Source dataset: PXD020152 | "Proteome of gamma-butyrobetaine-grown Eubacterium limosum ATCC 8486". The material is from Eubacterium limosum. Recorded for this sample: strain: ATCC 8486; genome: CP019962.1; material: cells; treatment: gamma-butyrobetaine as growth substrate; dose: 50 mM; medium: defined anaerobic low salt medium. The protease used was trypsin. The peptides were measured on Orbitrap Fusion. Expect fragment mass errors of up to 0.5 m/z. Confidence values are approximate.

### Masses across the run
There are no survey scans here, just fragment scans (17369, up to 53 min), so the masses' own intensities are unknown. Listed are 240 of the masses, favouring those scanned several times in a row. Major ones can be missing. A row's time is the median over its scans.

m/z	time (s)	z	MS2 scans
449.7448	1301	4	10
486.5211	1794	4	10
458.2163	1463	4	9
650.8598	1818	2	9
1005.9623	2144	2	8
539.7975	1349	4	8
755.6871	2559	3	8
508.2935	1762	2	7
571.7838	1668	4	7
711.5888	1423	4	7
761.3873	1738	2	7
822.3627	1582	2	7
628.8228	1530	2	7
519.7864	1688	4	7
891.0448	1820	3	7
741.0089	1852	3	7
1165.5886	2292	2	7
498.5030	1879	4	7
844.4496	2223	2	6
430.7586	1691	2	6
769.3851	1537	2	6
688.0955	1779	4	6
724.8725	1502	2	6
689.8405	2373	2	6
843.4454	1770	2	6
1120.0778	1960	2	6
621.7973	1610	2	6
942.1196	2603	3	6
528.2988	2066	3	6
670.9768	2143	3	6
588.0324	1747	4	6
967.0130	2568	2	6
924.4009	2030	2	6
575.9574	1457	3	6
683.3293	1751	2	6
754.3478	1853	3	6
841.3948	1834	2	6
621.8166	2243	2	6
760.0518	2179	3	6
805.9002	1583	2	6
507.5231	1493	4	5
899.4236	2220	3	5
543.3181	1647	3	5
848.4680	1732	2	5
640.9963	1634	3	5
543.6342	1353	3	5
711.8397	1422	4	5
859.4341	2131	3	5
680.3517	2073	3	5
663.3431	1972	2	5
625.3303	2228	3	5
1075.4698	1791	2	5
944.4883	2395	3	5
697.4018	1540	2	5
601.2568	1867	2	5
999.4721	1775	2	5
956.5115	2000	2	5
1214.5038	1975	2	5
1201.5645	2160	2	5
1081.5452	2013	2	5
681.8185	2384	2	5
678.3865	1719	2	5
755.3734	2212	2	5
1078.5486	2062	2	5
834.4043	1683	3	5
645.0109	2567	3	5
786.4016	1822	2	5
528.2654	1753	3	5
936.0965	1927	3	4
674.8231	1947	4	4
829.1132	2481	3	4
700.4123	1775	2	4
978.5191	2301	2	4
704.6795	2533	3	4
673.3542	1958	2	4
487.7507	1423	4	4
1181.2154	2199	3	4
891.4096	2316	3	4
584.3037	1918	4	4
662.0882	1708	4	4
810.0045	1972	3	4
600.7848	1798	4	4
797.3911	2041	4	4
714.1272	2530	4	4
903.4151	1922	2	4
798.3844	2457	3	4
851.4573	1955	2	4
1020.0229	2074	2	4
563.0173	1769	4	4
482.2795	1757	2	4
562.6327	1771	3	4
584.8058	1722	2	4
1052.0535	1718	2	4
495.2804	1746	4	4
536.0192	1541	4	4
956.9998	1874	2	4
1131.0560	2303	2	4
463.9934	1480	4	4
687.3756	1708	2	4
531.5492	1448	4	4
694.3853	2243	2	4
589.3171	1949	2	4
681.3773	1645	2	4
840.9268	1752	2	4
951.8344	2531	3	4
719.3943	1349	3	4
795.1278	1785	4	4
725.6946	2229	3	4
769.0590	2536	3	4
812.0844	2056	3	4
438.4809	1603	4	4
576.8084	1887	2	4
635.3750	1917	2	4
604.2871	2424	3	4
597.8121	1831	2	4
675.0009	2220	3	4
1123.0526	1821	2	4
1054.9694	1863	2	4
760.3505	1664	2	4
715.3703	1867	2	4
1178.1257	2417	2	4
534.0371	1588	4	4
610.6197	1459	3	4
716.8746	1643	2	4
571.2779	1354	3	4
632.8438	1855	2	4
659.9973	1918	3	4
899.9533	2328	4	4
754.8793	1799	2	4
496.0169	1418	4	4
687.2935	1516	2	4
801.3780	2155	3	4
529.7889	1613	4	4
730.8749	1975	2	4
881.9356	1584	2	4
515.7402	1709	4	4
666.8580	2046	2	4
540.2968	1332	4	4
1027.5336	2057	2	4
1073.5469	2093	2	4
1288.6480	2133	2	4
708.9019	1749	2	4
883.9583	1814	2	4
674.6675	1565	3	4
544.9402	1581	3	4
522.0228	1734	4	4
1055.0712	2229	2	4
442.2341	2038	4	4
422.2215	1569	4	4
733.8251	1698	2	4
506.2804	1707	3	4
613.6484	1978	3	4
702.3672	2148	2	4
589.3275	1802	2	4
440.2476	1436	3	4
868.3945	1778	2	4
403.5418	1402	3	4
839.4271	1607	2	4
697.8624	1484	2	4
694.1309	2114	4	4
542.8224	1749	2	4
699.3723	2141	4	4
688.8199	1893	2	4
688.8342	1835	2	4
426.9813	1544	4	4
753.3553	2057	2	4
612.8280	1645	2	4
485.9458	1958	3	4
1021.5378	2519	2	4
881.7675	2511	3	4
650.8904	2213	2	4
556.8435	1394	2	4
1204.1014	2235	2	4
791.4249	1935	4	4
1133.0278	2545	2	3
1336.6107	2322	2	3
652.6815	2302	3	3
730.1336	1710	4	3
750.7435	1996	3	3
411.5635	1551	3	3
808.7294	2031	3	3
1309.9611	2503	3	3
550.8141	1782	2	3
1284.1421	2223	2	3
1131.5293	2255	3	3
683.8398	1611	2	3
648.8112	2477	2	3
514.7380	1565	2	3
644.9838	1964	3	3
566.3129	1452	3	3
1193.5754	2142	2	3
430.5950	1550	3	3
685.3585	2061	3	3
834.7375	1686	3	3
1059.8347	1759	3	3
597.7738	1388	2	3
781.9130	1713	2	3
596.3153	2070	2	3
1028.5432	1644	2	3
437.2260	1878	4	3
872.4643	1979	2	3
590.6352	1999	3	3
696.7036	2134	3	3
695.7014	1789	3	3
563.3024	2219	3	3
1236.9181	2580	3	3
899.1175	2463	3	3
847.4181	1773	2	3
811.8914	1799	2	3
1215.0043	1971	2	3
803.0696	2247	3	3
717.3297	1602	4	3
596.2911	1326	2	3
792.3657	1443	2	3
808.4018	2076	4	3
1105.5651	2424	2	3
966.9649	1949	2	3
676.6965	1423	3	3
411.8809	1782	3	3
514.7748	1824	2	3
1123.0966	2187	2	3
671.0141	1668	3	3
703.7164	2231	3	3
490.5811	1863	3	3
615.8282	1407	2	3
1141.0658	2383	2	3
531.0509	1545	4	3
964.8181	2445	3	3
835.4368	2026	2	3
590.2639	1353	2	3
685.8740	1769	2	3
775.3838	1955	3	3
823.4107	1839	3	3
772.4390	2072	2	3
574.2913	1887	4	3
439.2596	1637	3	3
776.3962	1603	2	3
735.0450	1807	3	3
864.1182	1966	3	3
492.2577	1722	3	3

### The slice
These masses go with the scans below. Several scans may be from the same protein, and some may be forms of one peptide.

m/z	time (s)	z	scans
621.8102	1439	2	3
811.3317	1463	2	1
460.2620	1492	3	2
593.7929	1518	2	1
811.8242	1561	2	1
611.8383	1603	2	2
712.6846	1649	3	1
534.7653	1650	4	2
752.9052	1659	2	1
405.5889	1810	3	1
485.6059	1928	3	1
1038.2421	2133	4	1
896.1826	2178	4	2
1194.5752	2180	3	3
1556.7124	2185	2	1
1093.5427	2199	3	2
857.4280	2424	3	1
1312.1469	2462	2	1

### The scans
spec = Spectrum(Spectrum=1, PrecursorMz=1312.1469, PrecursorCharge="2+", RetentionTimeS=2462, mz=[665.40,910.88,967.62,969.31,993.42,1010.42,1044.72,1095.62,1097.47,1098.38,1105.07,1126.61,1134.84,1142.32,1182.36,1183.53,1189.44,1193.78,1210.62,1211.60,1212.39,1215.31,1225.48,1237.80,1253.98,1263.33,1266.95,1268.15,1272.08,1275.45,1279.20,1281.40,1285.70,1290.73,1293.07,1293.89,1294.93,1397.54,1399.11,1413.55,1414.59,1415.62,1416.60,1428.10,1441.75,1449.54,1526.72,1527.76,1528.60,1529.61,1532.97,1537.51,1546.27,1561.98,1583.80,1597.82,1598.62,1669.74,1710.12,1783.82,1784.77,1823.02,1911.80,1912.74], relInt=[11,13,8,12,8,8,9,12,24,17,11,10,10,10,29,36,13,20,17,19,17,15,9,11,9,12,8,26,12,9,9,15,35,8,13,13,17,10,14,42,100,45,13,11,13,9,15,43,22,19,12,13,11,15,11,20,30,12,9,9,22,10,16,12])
Assignment: LLDEAGLQDAAIC[+57.0215]ASSDLDEYLIK (very likely, 90%)
From: Nicotinate phosphoribosyltransferase (B2M23_05935, A0AAC9QT03)
Fragment matches: {"y5": 665.40, "y9": 1095.62, "b11": 1097.47, "b11+i": 1098.38, "y10": 1182.36, "b12": 1210.62, "y12": 1413.55, "b14": 1441.75, "y13": 1526.72, "y14 or b16-18": 1597.82, "b16-17": 1598.62, "y16": 1783.82, "y17": 1911.80, "y17+i": 1912.74}

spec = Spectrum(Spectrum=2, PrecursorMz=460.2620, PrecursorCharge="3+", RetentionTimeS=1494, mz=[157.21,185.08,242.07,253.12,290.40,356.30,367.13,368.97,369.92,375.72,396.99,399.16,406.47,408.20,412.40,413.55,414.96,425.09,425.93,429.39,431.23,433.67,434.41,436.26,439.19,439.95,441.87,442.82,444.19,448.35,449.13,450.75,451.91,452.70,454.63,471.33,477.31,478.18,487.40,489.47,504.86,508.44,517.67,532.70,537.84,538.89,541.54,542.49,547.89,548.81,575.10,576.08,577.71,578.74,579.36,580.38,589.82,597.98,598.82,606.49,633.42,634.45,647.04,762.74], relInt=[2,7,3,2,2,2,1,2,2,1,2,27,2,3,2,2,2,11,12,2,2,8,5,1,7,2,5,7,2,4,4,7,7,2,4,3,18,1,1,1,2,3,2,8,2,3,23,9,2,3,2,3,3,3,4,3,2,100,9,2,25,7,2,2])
Assignment: IALQGSTEIYKR (near certain, 99%)
From: Solute-binding protein family 5 domain-containing protein (B2M23_01770, A0AAC9W509)
Fragment matches: {"b2": 185.08, "y10^3": 399.16, "b4-18": 408.20, "y8^2": 477.31, "y9^2": 541.54, "y4": 579.36, "y10^2": 597.98, "y11^2": 633.42}

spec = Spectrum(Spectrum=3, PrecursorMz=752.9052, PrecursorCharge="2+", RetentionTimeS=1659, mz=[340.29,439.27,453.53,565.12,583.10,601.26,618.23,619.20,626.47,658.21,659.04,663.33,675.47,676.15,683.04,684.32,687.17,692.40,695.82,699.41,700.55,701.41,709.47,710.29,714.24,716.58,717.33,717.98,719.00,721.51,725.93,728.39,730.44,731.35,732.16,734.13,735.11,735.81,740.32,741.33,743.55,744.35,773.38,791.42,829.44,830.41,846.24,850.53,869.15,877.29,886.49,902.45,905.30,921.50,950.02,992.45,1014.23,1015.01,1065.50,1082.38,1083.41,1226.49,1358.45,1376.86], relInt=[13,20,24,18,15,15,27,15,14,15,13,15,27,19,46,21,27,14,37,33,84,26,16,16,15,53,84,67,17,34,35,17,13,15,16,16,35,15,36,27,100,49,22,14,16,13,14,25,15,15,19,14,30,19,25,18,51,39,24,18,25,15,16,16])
Assignment: KAAELLDQAGFVDK (very likely, 90%)
From: Solute-binding protein family 5 domain-containing protein (B2M23_01770, A0AAC9W509)
Fragment matches: {"y5": 565.12, "y6-18 or y11^2": 618.23, "b6": 626.47, "p-18^2": 743.55, "y9": 992.45, "y13": 1376.86}

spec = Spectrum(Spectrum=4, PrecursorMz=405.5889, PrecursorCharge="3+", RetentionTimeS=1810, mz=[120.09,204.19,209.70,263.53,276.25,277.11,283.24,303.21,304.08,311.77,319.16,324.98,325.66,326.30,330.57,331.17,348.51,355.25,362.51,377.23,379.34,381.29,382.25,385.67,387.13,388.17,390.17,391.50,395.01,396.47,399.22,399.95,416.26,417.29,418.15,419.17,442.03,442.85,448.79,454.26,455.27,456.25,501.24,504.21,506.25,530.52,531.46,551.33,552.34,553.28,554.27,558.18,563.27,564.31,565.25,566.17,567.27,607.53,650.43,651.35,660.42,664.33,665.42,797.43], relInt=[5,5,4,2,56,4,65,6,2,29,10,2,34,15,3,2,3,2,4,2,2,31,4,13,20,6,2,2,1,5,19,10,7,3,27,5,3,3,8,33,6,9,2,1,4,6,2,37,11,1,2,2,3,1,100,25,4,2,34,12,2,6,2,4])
Assignment: KLLVPVFVDGK (near certain, 99%)
From: Nicotinate phosphoribosyltransferase (B2M23_05935, A0AAC9QT03)
Fragment matches: {"imm F": 120.09, "y2": 204.19, "y4^2": 209.70, "b5^2": 276.25, "y5^2": 283.24, "y3": 319.16, "b6^2": 325.66, "b3": 355.25, "y7^2": 381.29, "b7^2": 399.22, "y4": 418.15, "y4+i": 419.17, "b8^2": 448.79, "b4": 454.26, "b4+i": 455.27, "b9^2": 506.25, "b5": 551.33, "b5+i": 552.34, "y5": 565.25, "y5+i": 566.17, "b6": 650.43, "b6+i": 651.35, "y6": 664.33, "y6+i": 665.42, "b7": 797.43}

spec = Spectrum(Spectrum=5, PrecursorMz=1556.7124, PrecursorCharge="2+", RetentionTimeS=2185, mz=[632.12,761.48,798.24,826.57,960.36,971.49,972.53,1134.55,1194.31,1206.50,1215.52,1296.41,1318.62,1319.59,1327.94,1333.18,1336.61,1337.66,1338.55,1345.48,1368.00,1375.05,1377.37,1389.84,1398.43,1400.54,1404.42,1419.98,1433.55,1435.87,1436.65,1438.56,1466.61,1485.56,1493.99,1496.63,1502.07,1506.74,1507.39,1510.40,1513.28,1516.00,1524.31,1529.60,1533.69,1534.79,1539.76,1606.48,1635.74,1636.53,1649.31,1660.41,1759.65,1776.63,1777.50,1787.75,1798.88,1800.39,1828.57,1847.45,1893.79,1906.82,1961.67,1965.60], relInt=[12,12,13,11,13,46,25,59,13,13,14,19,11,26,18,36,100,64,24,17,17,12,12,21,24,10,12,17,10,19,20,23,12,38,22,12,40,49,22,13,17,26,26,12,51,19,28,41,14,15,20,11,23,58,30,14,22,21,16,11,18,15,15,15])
Assignment: FVSADEDAQTSYYEAVSDYPLGEITVDK (very likely, 90%)
From: Solute-binding protein family 5 domain-containing protein (B2M23_01770, A0AAC9W509)
Fragment matches: {"y7": 761.48, "y9": 971.49, "y9+i": 972.53, "y10": 1134.55, "b12-18": 1296.41, "y12-18": 1318.62, "y12-17": 1319.59, "y12": 1336.61, "y12+i": 1337.66, "y26^2": 1433.55, "y14": 1506.74, "b14": 1606.48, "y15": 1635.74, "b16-17": 1759.65, "b16": 1776.63, "b16+i": 1777.50, "y16": 1798.88, "b18-17": 1961.67}

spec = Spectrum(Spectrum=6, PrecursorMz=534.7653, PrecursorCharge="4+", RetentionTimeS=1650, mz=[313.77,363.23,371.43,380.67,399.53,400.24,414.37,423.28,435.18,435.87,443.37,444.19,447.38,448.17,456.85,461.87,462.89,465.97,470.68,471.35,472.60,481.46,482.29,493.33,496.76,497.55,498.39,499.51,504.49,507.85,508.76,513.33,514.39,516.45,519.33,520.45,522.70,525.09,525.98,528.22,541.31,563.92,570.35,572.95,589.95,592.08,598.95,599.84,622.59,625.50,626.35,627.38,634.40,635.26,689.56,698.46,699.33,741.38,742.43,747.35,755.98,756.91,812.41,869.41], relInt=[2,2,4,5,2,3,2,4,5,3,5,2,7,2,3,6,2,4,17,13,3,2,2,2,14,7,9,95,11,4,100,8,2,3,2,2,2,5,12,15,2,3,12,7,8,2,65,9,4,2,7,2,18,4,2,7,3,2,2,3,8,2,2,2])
Assignment: KAAELLDQAGFVDKDGDGMR (near certain, 99%)
From: Solute-binding protein family 5 domain-containing protein (B2M23_01770, A0AAC9W509)
Fragment matches: {"b4": 400.24, "b9^2": 470.68, "y9^2 or b14^3": 496.76, "y14-18^3": 498.39, "b10^2": 499.51, "y14^3": 504.49, "b5": 513.33, "b5+i": 514.39, "y10^2": 570.35, "y11-18^2": 589.95, "y11^2": 598.95, "b6": 626.35, "b6+i": 627.38, "y12^2": 634.40, "y13^2": 698.46, "b7": 741.38, "y14^2": 755.98}

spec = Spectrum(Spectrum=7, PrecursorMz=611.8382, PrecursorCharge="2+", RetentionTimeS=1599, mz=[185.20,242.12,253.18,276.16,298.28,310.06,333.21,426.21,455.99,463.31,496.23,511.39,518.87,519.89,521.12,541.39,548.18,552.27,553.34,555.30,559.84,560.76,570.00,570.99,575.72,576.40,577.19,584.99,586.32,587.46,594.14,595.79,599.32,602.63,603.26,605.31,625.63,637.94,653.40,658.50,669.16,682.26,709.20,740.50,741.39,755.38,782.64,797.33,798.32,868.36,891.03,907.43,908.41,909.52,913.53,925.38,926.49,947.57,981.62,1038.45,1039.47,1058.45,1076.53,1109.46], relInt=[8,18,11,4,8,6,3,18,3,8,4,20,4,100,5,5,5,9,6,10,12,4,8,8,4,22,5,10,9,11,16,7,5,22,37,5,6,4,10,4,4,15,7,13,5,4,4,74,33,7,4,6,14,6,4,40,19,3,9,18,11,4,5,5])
Against scan 2, this peptide measures about 156.10 Da lighter. Shared peaks include scan 2's b2. Shifted by that mass, divided by the ion's charge: scan 2's y9^2 to 463.31 (y8^2 here), y10^2 to 519.89 (y9^2 here), y11^2 to 555.30 (y10^2 here).
Assignment: IALQGSTEIYK (near certain, 99%)
From: Solute-binding protein family 5 domain-containing protein (B2M23_01770, A0AAC9W509)
Fragment matches: {"b2": 185.20, "b3": 298.28, "y2": 310.06, "b4": 426.21, "y8^2": 463.31, "y9^2": 519.89, "y4": 552.27, "y10^2": 555.30, "p-18^2": 603.26, "y5": 653.40, "y6": 740.50, "y6+i": 741.39, "y7": 797.33, "y7+i": 798.32, "y8-18": 907.43, "y8-17": 908.41, "y8-17+i": 909.52, "b9": 913.53, "y8": 925.38, "y8+i": 926.49, "y9": 1038.45, "y9+i": 1039.47, "b10-18": 1058.45, "b10": 1076.53, "y10": 1109.46}

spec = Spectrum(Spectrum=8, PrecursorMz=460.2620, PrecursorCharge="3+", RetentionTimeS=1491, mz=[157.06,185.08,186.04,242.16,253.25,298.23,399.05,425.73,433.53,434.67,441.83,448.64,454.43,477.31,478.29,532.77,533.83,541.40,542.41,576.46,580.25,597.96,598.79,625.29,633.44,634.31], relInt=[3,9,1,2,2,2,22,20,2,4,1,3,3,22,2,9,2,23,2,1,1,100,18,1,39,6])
Same precursor as scan 2 and at about the same time. Shared peaks include that scan's b2, y8^2, y9^2, y10^2, y10^3 and y11^2.
Assignment: IALQGSTEIYKR (very likely, 90%)
From: Solute-binding protein family 5 domain-containing protein (B2M23_01770, A0AAC9W509)
Fragment matches: {"b2": 185.08, "b5^2": 242.16, "y10^3": 399.05, "p-18^3": 454.43, "y8^2": 477.31, "y9-17^2 or y9-18^2": 532.77, "y9^2": 541.40, "y10^2": 597.96, "y11^2": 633.44}

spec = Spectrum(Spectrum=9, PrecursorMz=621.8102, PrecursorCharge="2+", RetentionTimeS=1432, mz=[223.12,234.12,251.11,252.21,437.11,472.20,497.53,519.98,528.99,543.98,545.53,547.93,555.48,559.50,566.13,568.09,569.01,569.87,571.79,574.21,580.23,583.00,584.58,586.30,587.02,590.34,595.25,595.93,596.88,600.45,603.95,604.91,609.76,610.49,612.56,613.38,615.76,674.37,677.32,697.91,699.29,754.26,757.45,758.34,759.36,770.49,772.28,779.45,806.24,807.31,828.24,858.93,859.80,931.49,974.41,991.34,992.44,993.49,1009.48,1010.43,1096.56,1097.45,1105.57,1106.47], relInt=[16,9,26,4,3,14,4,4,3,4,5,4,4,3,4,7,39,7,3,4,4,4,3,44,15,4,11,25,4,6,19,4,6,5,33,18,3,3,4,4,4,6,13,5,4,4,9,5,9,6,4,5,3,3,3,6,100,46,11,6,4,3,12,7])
Assignment: HIWENVTESK (near certain, 99%)
From: Solute-binding protein family 5 domain-containing protein (B2M23_01770, A0AAC9W509)
Fragment matches: {"a2": 223.12, "y2": 234.12, "b2": 251.11, "b3": 437.11, "p-18^2": 612.56, "y6": 677.32, "b6": 779.45, "y7": 806.24, "y7+i": 807.31, "y8-18": 974.41, "b8-18": 991.34, "y8": 992.44, "y8+i": 993.49, "b8": 1009.48, "b8+i": 1010.43, "b9": 1096.56, "b9+i": 1097.45, "y9": 1105.57, "y9+i": 1106.47}

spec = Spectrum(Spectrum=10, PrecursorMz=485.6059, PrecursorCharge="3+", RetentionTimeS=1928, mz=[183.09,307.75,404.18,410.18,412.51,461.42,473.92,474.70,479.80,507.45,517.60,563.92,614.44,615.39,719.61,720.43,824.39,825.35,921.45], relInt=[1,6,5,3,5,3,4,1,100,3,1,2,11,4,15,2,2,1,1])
Assignment: QVTLHFDPLGSLK (very likely, 90%)
From: Solute-binding protein family 5 domain-containing protein (B2M23_01770, A0AAC9W509)
Fragment matches: {"y6^2": 307.75, "y4": 404.18, "y11^3": 410.18, "b7-18^2": 412.51, "p-18^3": 479.80, "y9^2": 507.45, "y6 or y11^2": 614.44}

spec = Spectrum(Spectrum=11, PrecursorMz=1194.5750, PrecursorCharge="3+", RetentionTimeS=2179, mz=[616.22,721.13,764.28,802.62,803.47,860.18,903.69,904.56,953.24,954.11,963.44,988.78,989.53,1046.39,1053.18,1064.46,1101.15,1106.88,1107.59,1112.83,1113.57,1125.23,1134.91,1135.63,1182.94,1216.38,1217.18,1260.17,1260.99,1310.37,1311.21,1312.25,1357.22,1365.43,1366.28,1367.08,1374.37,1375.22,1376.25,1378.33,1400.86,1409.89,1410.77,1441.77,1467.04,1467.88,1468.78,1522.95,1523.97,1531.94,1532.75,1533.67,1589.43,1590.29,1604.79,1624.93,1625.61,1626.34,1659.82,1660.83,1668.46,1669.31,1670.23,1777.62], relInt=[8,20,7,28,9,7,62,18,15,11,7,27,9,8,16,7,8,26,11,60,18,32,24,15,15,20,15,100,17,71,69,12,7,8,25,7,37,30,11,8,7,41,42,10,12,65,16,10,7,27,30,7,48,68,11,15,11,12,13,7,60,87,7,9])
Assignment: FVSADEDAQTSYYEAVSDYPLGEITVDKVELK (near certain, 99%)
From: Solute-binding protein family 5 domain-containing protein (B2M23_01770, A0AAC9W509)
Fragment matches: {"y5 or y11^2": 616.22, "y13^2": 721.13, "b7": 764.28, "y14^2": 802.62, "y15^2": 860.18, "y16^2": 903.69, "y17^2": 953.24, "b9": 963.44, "y18^2": 988.78, "b10-18": 1046.39, "y19^2": 1053.18, "b10": 1064.46, "y30^3": 1112.83, "y20^2": 1134.91, "y21^2": 1216.38, "y23^2": 1310.37, "y24-18^2": 1365.43, "y24^2": 1374.37, "y25-18^2": 1400.86, "y25^2": 1409.89, "y26^2": 1467.04, "y27-18^2": 1522.95, "y27^2": 1531.94, "y28^2": 1589.43, "y29^2": 1624.93, "y30^2": 1668.46}

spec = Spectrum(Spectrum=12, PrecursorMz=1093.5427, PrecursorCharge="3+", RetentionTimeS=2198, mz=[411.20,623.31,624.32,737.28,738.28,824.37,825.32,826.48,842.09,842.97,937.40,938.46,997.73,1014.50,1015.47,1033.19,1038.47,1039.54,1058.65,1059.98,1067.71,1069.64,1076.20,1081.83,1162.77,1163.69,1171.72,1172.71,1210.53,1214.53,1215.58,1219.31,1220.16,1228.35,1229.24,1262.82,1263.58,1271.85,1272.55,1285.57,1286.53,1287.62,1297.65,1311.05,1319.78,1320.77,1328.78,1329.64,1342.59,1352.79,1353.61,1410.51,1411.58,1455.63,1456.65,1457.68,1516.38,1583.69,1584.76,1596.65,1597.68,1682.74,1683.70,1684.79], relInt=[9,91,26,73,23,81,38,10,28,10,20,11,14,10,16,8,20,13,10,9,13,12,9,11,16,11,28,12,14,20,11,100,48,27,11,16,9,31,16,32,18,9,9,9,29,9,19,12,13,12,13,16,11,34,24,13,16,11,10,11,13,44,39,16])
Assignment: IAEMIQTNLAEAGIQVSVDEQTISNPDYTK (very likely, 90%)
From: Solute-binding protein family 5 domain-containing protein (B2M23_01770, A0AAC9W509)
Fragment matches: {"y3": 411.20, "y5": 623.31, "y5+i": 624.32, "y6": 737.28, "y6+i": 738.28, "y7": 824.37, "y7+i": 825.32, "b16^2": 842.09, "y8": 937.40, "y8+i": 938.46, "y18^2": 997.73, "b9": 1014.50, "y19^2": 1033.19, "y9": 1038.47, "y9+i": 1039.54, "b22^2": 1171.72, "b11": 1214.53, "b11+i": 1215.58, "b23-18^2": 1219.31, "b23^2": 1228.35, "b24-18^2": 1262.82, "b24^2": 1271.85, "b12": 1285.57, "b12+i": 1286.53, "b25-18^2": 1319.78, "b25^2": 1328.78, "b13": 1342.59, "y12": 1410.51, "y12+i": 1411.58, "b14": 1455.63, "b14+i": 1456.65, "b28^2": 1516.38, "b15 or y29^2": 1583.69, "y14": 1596.65, "y14+i": 1597.68, "b16": 1682.74, "b16+i": 1683.70}

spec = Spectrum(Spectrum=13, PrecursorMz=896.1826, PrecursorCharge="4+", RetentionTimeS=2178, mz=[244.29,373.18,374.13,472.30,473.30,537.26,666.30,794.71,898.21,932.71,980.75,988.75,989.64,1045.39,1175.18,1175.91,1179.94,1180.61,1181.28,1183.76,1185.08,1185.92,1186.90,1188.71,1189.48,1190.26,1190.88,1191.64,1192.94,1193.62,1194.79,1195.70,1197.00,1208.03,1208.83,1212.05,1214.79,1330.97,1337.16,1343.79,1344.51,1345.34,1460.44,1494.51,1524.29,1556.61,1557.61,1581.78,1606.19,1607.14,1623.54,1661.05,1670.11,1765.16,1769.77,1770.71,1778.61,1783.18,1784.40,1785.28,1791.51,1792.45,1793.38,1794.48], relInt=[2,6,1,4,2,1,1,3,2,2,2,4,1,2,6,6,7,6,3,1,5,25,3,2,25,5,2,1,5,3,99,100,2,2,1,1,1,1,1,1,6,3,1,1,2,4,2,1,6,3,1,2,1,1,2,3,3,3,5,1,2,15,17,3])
Assignment: FVSADEDAQTSYYEAVSDYPLGEITVDKVELK (toss-up, 60%)
From: Solute-binding protein family 5 domain-containing protein (B2M23_01770, A0AAC9W509), if the peptide is right
Fragment matches: {"y18^2": 988.75, "b22-18^2": 1195.70}

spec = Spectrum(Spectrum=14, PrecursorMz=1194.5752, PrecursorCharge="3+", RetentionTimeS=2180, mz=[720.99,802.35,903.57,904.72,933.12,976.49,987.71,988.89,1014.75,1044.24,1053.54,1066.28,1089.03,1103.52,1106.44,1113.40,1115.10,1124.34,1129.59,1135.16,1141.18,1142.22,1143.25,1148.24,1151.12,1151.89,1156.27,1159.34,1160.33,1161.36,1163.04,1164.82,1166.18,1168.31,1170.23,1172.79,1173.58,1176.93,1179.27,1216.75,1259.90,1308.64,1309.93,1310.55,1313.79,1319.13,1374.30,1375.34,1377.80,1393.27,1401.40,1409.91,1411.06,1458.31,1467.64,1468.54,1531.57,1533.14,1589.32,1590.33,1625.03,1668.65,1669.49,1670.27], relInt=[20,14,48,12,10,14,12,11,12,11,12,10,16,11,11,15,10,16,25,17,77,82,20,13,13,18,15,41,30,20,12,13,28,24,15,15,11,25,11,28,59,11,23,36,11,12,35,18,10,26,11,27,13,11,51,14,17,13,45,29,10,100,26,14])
Same precursor as scan 11 and at about the same time. The peaks in common include scan 11's y16^2, y19^2, y23^2, y24^2, y25^2, y28^2, y29^2 and y30^2.
Assignment: FVSADEDAQTSYYEAVSDYPLGEITVDKVELK (near certain, 99%)
From: Solute-binding protein family 5 domain-containing protein (B2M23_01770, A0AAC9W509)
Fragment matches: {"y13^2": 720.99, "y16^2": 903.57, "y19^2": 1053.54, "y22^2": 1259.90, "y23^2": 1310.55, "y24^2": 1374.30, "y25^2": 1409.91, "y26^2": 1467.64, "y28^2": 1589.32, "y29^2": 1625.03, "y30^2": 1668.65}

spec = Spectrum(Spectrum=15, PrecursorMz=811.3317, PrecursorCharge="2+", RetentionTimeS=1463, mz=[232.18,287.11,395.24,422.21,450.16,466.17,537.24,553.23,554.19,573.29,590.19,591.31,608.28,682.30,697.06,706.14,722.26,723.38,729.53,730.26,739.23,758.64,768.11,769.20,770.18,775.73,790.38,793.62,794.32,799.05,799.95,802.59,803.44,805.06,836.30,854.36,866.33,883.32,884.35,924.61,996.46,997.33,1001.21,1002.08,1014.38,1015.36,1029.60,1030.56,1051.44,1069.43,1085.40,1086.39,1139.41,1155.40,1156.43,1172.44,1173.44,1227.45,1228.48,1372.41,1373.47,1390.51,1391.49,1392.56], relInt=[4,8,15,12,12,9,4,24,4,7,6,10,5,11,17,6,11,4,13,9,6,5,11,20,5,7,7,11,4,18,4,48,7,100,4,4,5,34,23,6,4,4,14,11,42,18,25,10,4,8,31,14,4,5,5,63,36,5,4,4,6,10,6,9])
Assignment: NDGYSAMNSESAYGR (near certain, 99%)
From: Solute-binding protein family 5 domain-containing protein (B2M23_01770, A0AAC9W509)
Fragment matches: {"y2": 232.18, "b3": 287.11, "y3": 395.24, "a4": 422.21, "b4": 450.16, "y4": 466.17, "b5": 537.24, "y5": 553.23, "y5+i": 554.19, "b6-18": 590.19, "b6-17": 591.31, "b6": 608.28, "y6": 682.30, "y13^2": 697.06, "b7-17": 722.26, "b7-17+i": 723.38, "b7": 739.23, "y7": 769.20, "y7+i": 770.18, "p-18^2": 802.59, "b8-17": 836.30, "y8-17": 866.33, "y8": 883.32, "y8+i": 884.35, "y9-18": 996.46, "y9-17": 997.33, "y9": 1014.38, "y9+i": 1015.36, "b10-18": 1051.44, "b10": 1069.43, "y10": 1085.40, "y10+i": 1086.39, "b11-17": 1139.41, "y11-17": 1155.40, "b11": 1156.43, "y11": 1172.44, "y11+i": 1173.44, "b12": 1227.45, "b12+i": 1228.48, "b13-18": 1372.41, "b13-17": 1373.47, "b13": 1390.51, "b13+i": 1391.49, "y13": 1392.56}

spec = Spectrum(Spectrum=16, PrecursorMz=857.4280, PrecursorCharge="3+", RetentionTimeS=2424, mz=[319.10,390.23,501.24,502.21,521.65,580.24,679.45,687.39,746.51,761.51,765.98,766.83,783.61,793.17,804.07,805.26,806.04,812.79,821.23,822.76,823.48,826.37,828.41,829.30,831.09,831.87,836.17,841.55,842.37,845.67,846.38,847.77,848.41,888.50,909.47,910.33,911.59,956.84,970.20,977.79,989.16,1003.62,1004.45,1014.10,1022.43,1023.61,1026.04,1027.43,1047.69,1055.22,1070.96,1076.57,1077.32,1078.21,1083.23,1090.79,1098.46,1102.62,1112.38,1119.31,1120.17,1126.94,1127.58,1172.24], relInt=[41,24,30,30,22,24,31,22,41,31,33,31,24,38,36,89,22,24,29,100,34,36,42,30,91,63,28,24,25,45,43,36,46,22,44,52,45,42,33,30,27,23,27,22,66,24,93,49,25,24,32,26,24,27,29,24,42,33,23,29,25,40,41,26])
Assignment: GFDVQTTIDTGLQTALYDQLAGDK (very likely, 90%)
From: Penicillin-binding transpeptidase domain-containing protein (PTZ04_09325, A0ABT5UNK9)
Fragment matches: {"y3": 319.10, "y4": 390.23, "y7": 746.51, "b15-18^2": 765.98, "y8": 909.47, "y17^2": 911.59, "y19-18^2": 1003.62, "y9-18": 1004.45, "y9": 1022.43, "y9+i": 1023.61, "y20^2 or y10-17": 1076.57, "b21^2": 1126.94}

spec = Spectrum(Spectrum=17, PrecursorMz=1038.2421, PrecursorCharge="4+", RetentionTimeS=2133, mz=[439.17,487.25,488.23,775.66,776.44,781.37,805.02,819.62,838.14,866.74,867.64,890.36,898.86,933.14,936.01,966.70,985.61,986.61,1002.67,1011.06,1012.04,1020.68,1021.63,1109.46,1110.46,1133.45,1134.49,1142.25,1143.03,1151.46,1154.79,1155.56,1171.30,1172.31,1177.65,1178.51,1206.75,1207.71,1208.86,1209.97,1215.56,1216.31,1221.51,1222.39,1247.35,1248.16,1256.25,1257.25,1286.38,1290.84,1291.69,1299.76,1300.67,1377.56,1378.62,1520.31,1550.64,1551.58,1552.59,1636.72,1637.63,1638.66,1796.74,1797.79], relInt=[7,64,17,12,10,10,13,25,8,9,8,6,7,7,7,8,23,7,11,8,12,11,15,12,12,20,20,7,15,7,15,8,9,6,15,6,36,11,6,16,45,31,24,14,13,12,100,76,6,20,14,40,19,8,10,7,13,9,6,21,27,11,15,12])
Assignment: C[+57.0215]ALDYELLAQSIGGGHGQVANEGAVSPAC[+57.0215]LGYDSSLPENK with an M+2 precursor (very likely, 90%)
From: Solute-binding protein family 5 domain-containing protein (B2M23_01770, A0AAC9W509)
Fragment matches: {"y4": 487.25, "y4+i": 488.23, "y15^2": 819.62, "y18^2": 933.14, "b18^2": 936.01, "b19^2": 985.61, "b20-18^2": 1012.04, "y10": 1109.46, "b22^2": 1143.03, "b23^2": 1171.30, "b10": 1177.65, "b10+i": 1178.51, "b24^2": 1206.75, "b25^2": 1256.25, "b26-18^2": 1290.84, "b26^2": 1299.76, "b12": 1377.56, "b30^2": 1520.31, "y14": 1550.64, "y14+i": 1551.58, "y15": 1637.63, "y15+i": 1638.66}

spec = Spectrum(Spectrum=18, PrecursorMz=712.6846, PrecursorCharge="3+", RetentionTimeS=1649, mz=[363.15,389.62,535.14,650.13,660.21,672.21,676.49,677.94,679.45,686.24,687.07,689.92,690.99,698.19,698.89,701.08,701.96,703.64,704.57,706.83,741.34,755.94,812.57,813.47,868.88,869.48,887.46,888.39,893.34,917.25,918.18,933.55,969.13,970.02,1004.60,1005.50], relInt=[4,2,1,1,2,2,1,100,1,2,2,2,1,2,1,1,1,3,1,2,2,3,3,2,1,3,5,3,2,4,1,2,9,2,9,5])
Assignment: KAAELLDQAGFVDKDGDGMR (near certain, 99%)
From: Solute-binding protein family 5 domain-containing protein (B2M23_01770, A0AAC9W509)
Fragment matches: {"y3": 363.15, "p-18^3": 706.83, "y14^2": 755.94, "y15^2": 812.57, "b8": 869.48, "b17^2": 887.46, "y8": 893.34, "y18^2": 969.13, "y19^2": 1004.60}

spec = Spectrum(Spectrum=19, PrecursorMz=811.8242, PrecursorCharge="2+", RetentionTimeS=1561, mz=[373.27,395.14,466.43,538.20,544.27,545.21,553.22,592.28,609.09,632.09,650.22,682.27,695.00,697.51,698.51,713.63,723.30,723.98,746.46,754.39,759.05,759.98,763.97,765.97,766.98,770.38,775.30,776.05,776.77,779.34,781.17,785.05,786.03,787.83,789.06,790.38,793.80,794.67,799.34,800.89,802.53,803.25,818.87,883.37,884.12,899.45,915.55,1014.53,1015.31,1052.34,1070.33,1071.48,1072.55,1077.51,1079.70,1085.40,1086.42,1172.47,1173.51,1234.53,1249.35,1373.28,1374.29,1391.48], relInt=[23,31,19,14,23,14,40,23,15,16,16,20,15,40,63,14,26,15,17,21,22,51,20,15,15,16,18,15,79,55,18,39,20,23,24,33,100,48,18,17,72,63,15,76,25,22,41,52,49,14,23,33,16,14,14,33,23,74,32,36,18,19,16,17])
Compared with scan 15, the neutral mass is about 0.99 Da heavier. The peaks in common include that scan's y3, y5, y6, y8, y9, y10 and y11.
Assignment: N[+0.9840]DGYSAMNSESAYGR (very likely, 90%)
From: Solute-binding protein family 5 domain-containing protein (B2M23_01770, A0AAC9W509)
Fragment matches: {"y3": 395.14, "b5": 538.20, "y5": 553.22, "b6-17": 592.28, "b6": 609.09, "y6": 682.27, "y14^2": 754.39, "p-18^2": 802.53, "y8": 883.37, "y9": 1014.53, "b10-18": 1052.34, "b10": 1070.33, "y10": 1085.40, "y10+i": 1086.42, "y11": 1172.47, "y11+i": 1173.51, "b13": 1391.48}

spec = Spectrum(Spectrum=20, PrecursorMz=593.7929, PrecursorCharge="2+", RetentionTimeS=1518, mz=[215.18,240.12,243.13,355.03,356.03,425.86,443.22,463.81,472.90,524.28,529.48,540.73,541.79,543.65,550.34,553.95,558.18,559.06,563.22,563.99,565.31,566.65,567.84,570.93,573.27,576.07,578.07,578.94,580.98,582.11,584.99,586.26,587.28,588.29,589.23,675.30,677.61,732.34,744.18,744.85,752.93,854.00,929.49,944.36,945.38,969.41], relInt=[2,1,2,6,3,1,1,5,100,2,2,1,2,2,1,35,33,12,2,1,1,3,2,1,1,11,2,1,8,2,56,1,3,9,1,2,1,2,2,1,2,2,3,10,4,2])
Assignment: ELPDGSPMNVK (near certain, 99%)
From: Solute-binding protein family 5 domain-containing protein (B2M23_01770, A0AAC9W509)
Fragment matches: {"y9-18^2": 463.81, "y9^2": 472.90, "p-18^2": 584.99, "y5": 588.29, "y5+i": 589.23, "y9": 944.36, "y9+i": 945.38}

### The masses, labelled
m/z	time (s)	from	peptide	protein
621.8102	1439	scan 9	HIWENVTESK	Solute-binding protein family 5 domain-containing protein (A0AAC9W509)
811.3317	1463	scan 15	NDGYSAMNSESAYGR	Solute-binding protein family 5 domain-containing protein (A0AAC9W509)
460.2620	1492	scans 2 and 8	IALQGSTEIYKR	Solute-binding protein family 5 domain-containing protein (A0AAC9W509)
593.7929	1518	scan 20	ELPDGSPMNVK	Solute-binding protein family 5 domain-containing protein (A0AAC9W509)
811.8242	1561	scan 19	N[+0.9840]DGYSAMNSESAYGR	Solute-binding protein family 5 domain-containing protein (A0AAC9W509)
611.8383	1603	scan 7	IALQGSTEIYK	Solute-binding protein family 5 domain-containing protein (A0AAC9W509)
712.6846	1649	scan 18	KAAELLDQAGFVDKDGDGMR	Solute-binding protein family 5 domain-containing protein (A0AAC9W509)
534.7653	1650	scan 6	KAAELLDQAGFVDKDGDGMR	Solute-binding protein family 5 domain-containing protein (A0AAC9W509)
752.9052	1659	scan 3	KAAELLDQAGFVDK	Solute-binding protein family 5 domain-containing protein (A0AAC9W509)
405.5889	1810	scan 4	KLLVPVFVDGK	Nicotinate phosphoribosyltransferase (A0AAC9QT03)
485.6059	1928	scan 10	QVTLHFDPLGSLK	Solute-binding protein family 5 domain-containing protein (A0AAC9W509)
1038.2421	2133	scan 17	C[+57.0215]ALDYELLAQSIGGGHGQVANEGAVSPAC[+57.0215]LGYDSSLPENK with an M+2 precursor	Solute-binding protein family 5 domain-containing protein (A0AAC9W509)
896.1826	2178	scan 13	FVSADEDAQTSYYEAVSDYPLGEITVDKVELK (uncertain)	Solute-binding protein family 5 domain-containing protein (A0AAC9W509), if the peptide is right
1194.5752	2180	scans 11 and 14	FVSADEDAQTSYYEAVSDYPLGEITVDKVELK	Solute-binding protein family 5 domain-containing protein (A0AAC9W509)
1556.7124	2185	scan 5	FVSADEDAQTSYYEAVSDYPLGEITVDK	Solute-binding protein family 5 domain-containing protein (A0AAC9W509)
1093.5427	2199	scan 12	IAEMIQTNLAEAGIQVSVDEQTISNPDYTK	Solute-binding protein family 5 domain-containing protein (A0AAC9W509)
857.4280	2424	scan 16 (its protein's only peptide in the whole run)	GFDVQTTIDTGLQTALYDQLAGDK	Penicillin-binding transpeptidase domain-containing protein (A0ABT5UNK9) (rests on one peptide)
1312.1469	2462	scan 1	LLDEAGLQDAAIC[+57.0215]ASSDLDEYLIK	Nicotinate phosphoribosyltransferase (A0AAC9QT03)

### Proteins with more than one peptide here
- Scans 1 and 4: 2 peptides of Nicotinate phosphoribosyltransferase (B2M23_05935, A0AAC9QT03). These scans cover residues 280-303 and 412-422 of its 477 residues.
- Scans 2, 3, 5, 6, 7, 8, 9, 10, 11, 12, 14, 15, 17, 18, 19 and 20: 12 peptides of Solute-binding protein family 5 domain-containing protein (B2M23_01770, A0AAC9W509). These scans cover residues 47-61, 99-111, 178-187, 203-234, 308-347 and 352-424 of its 545 residues. Scan 13 may belong here too.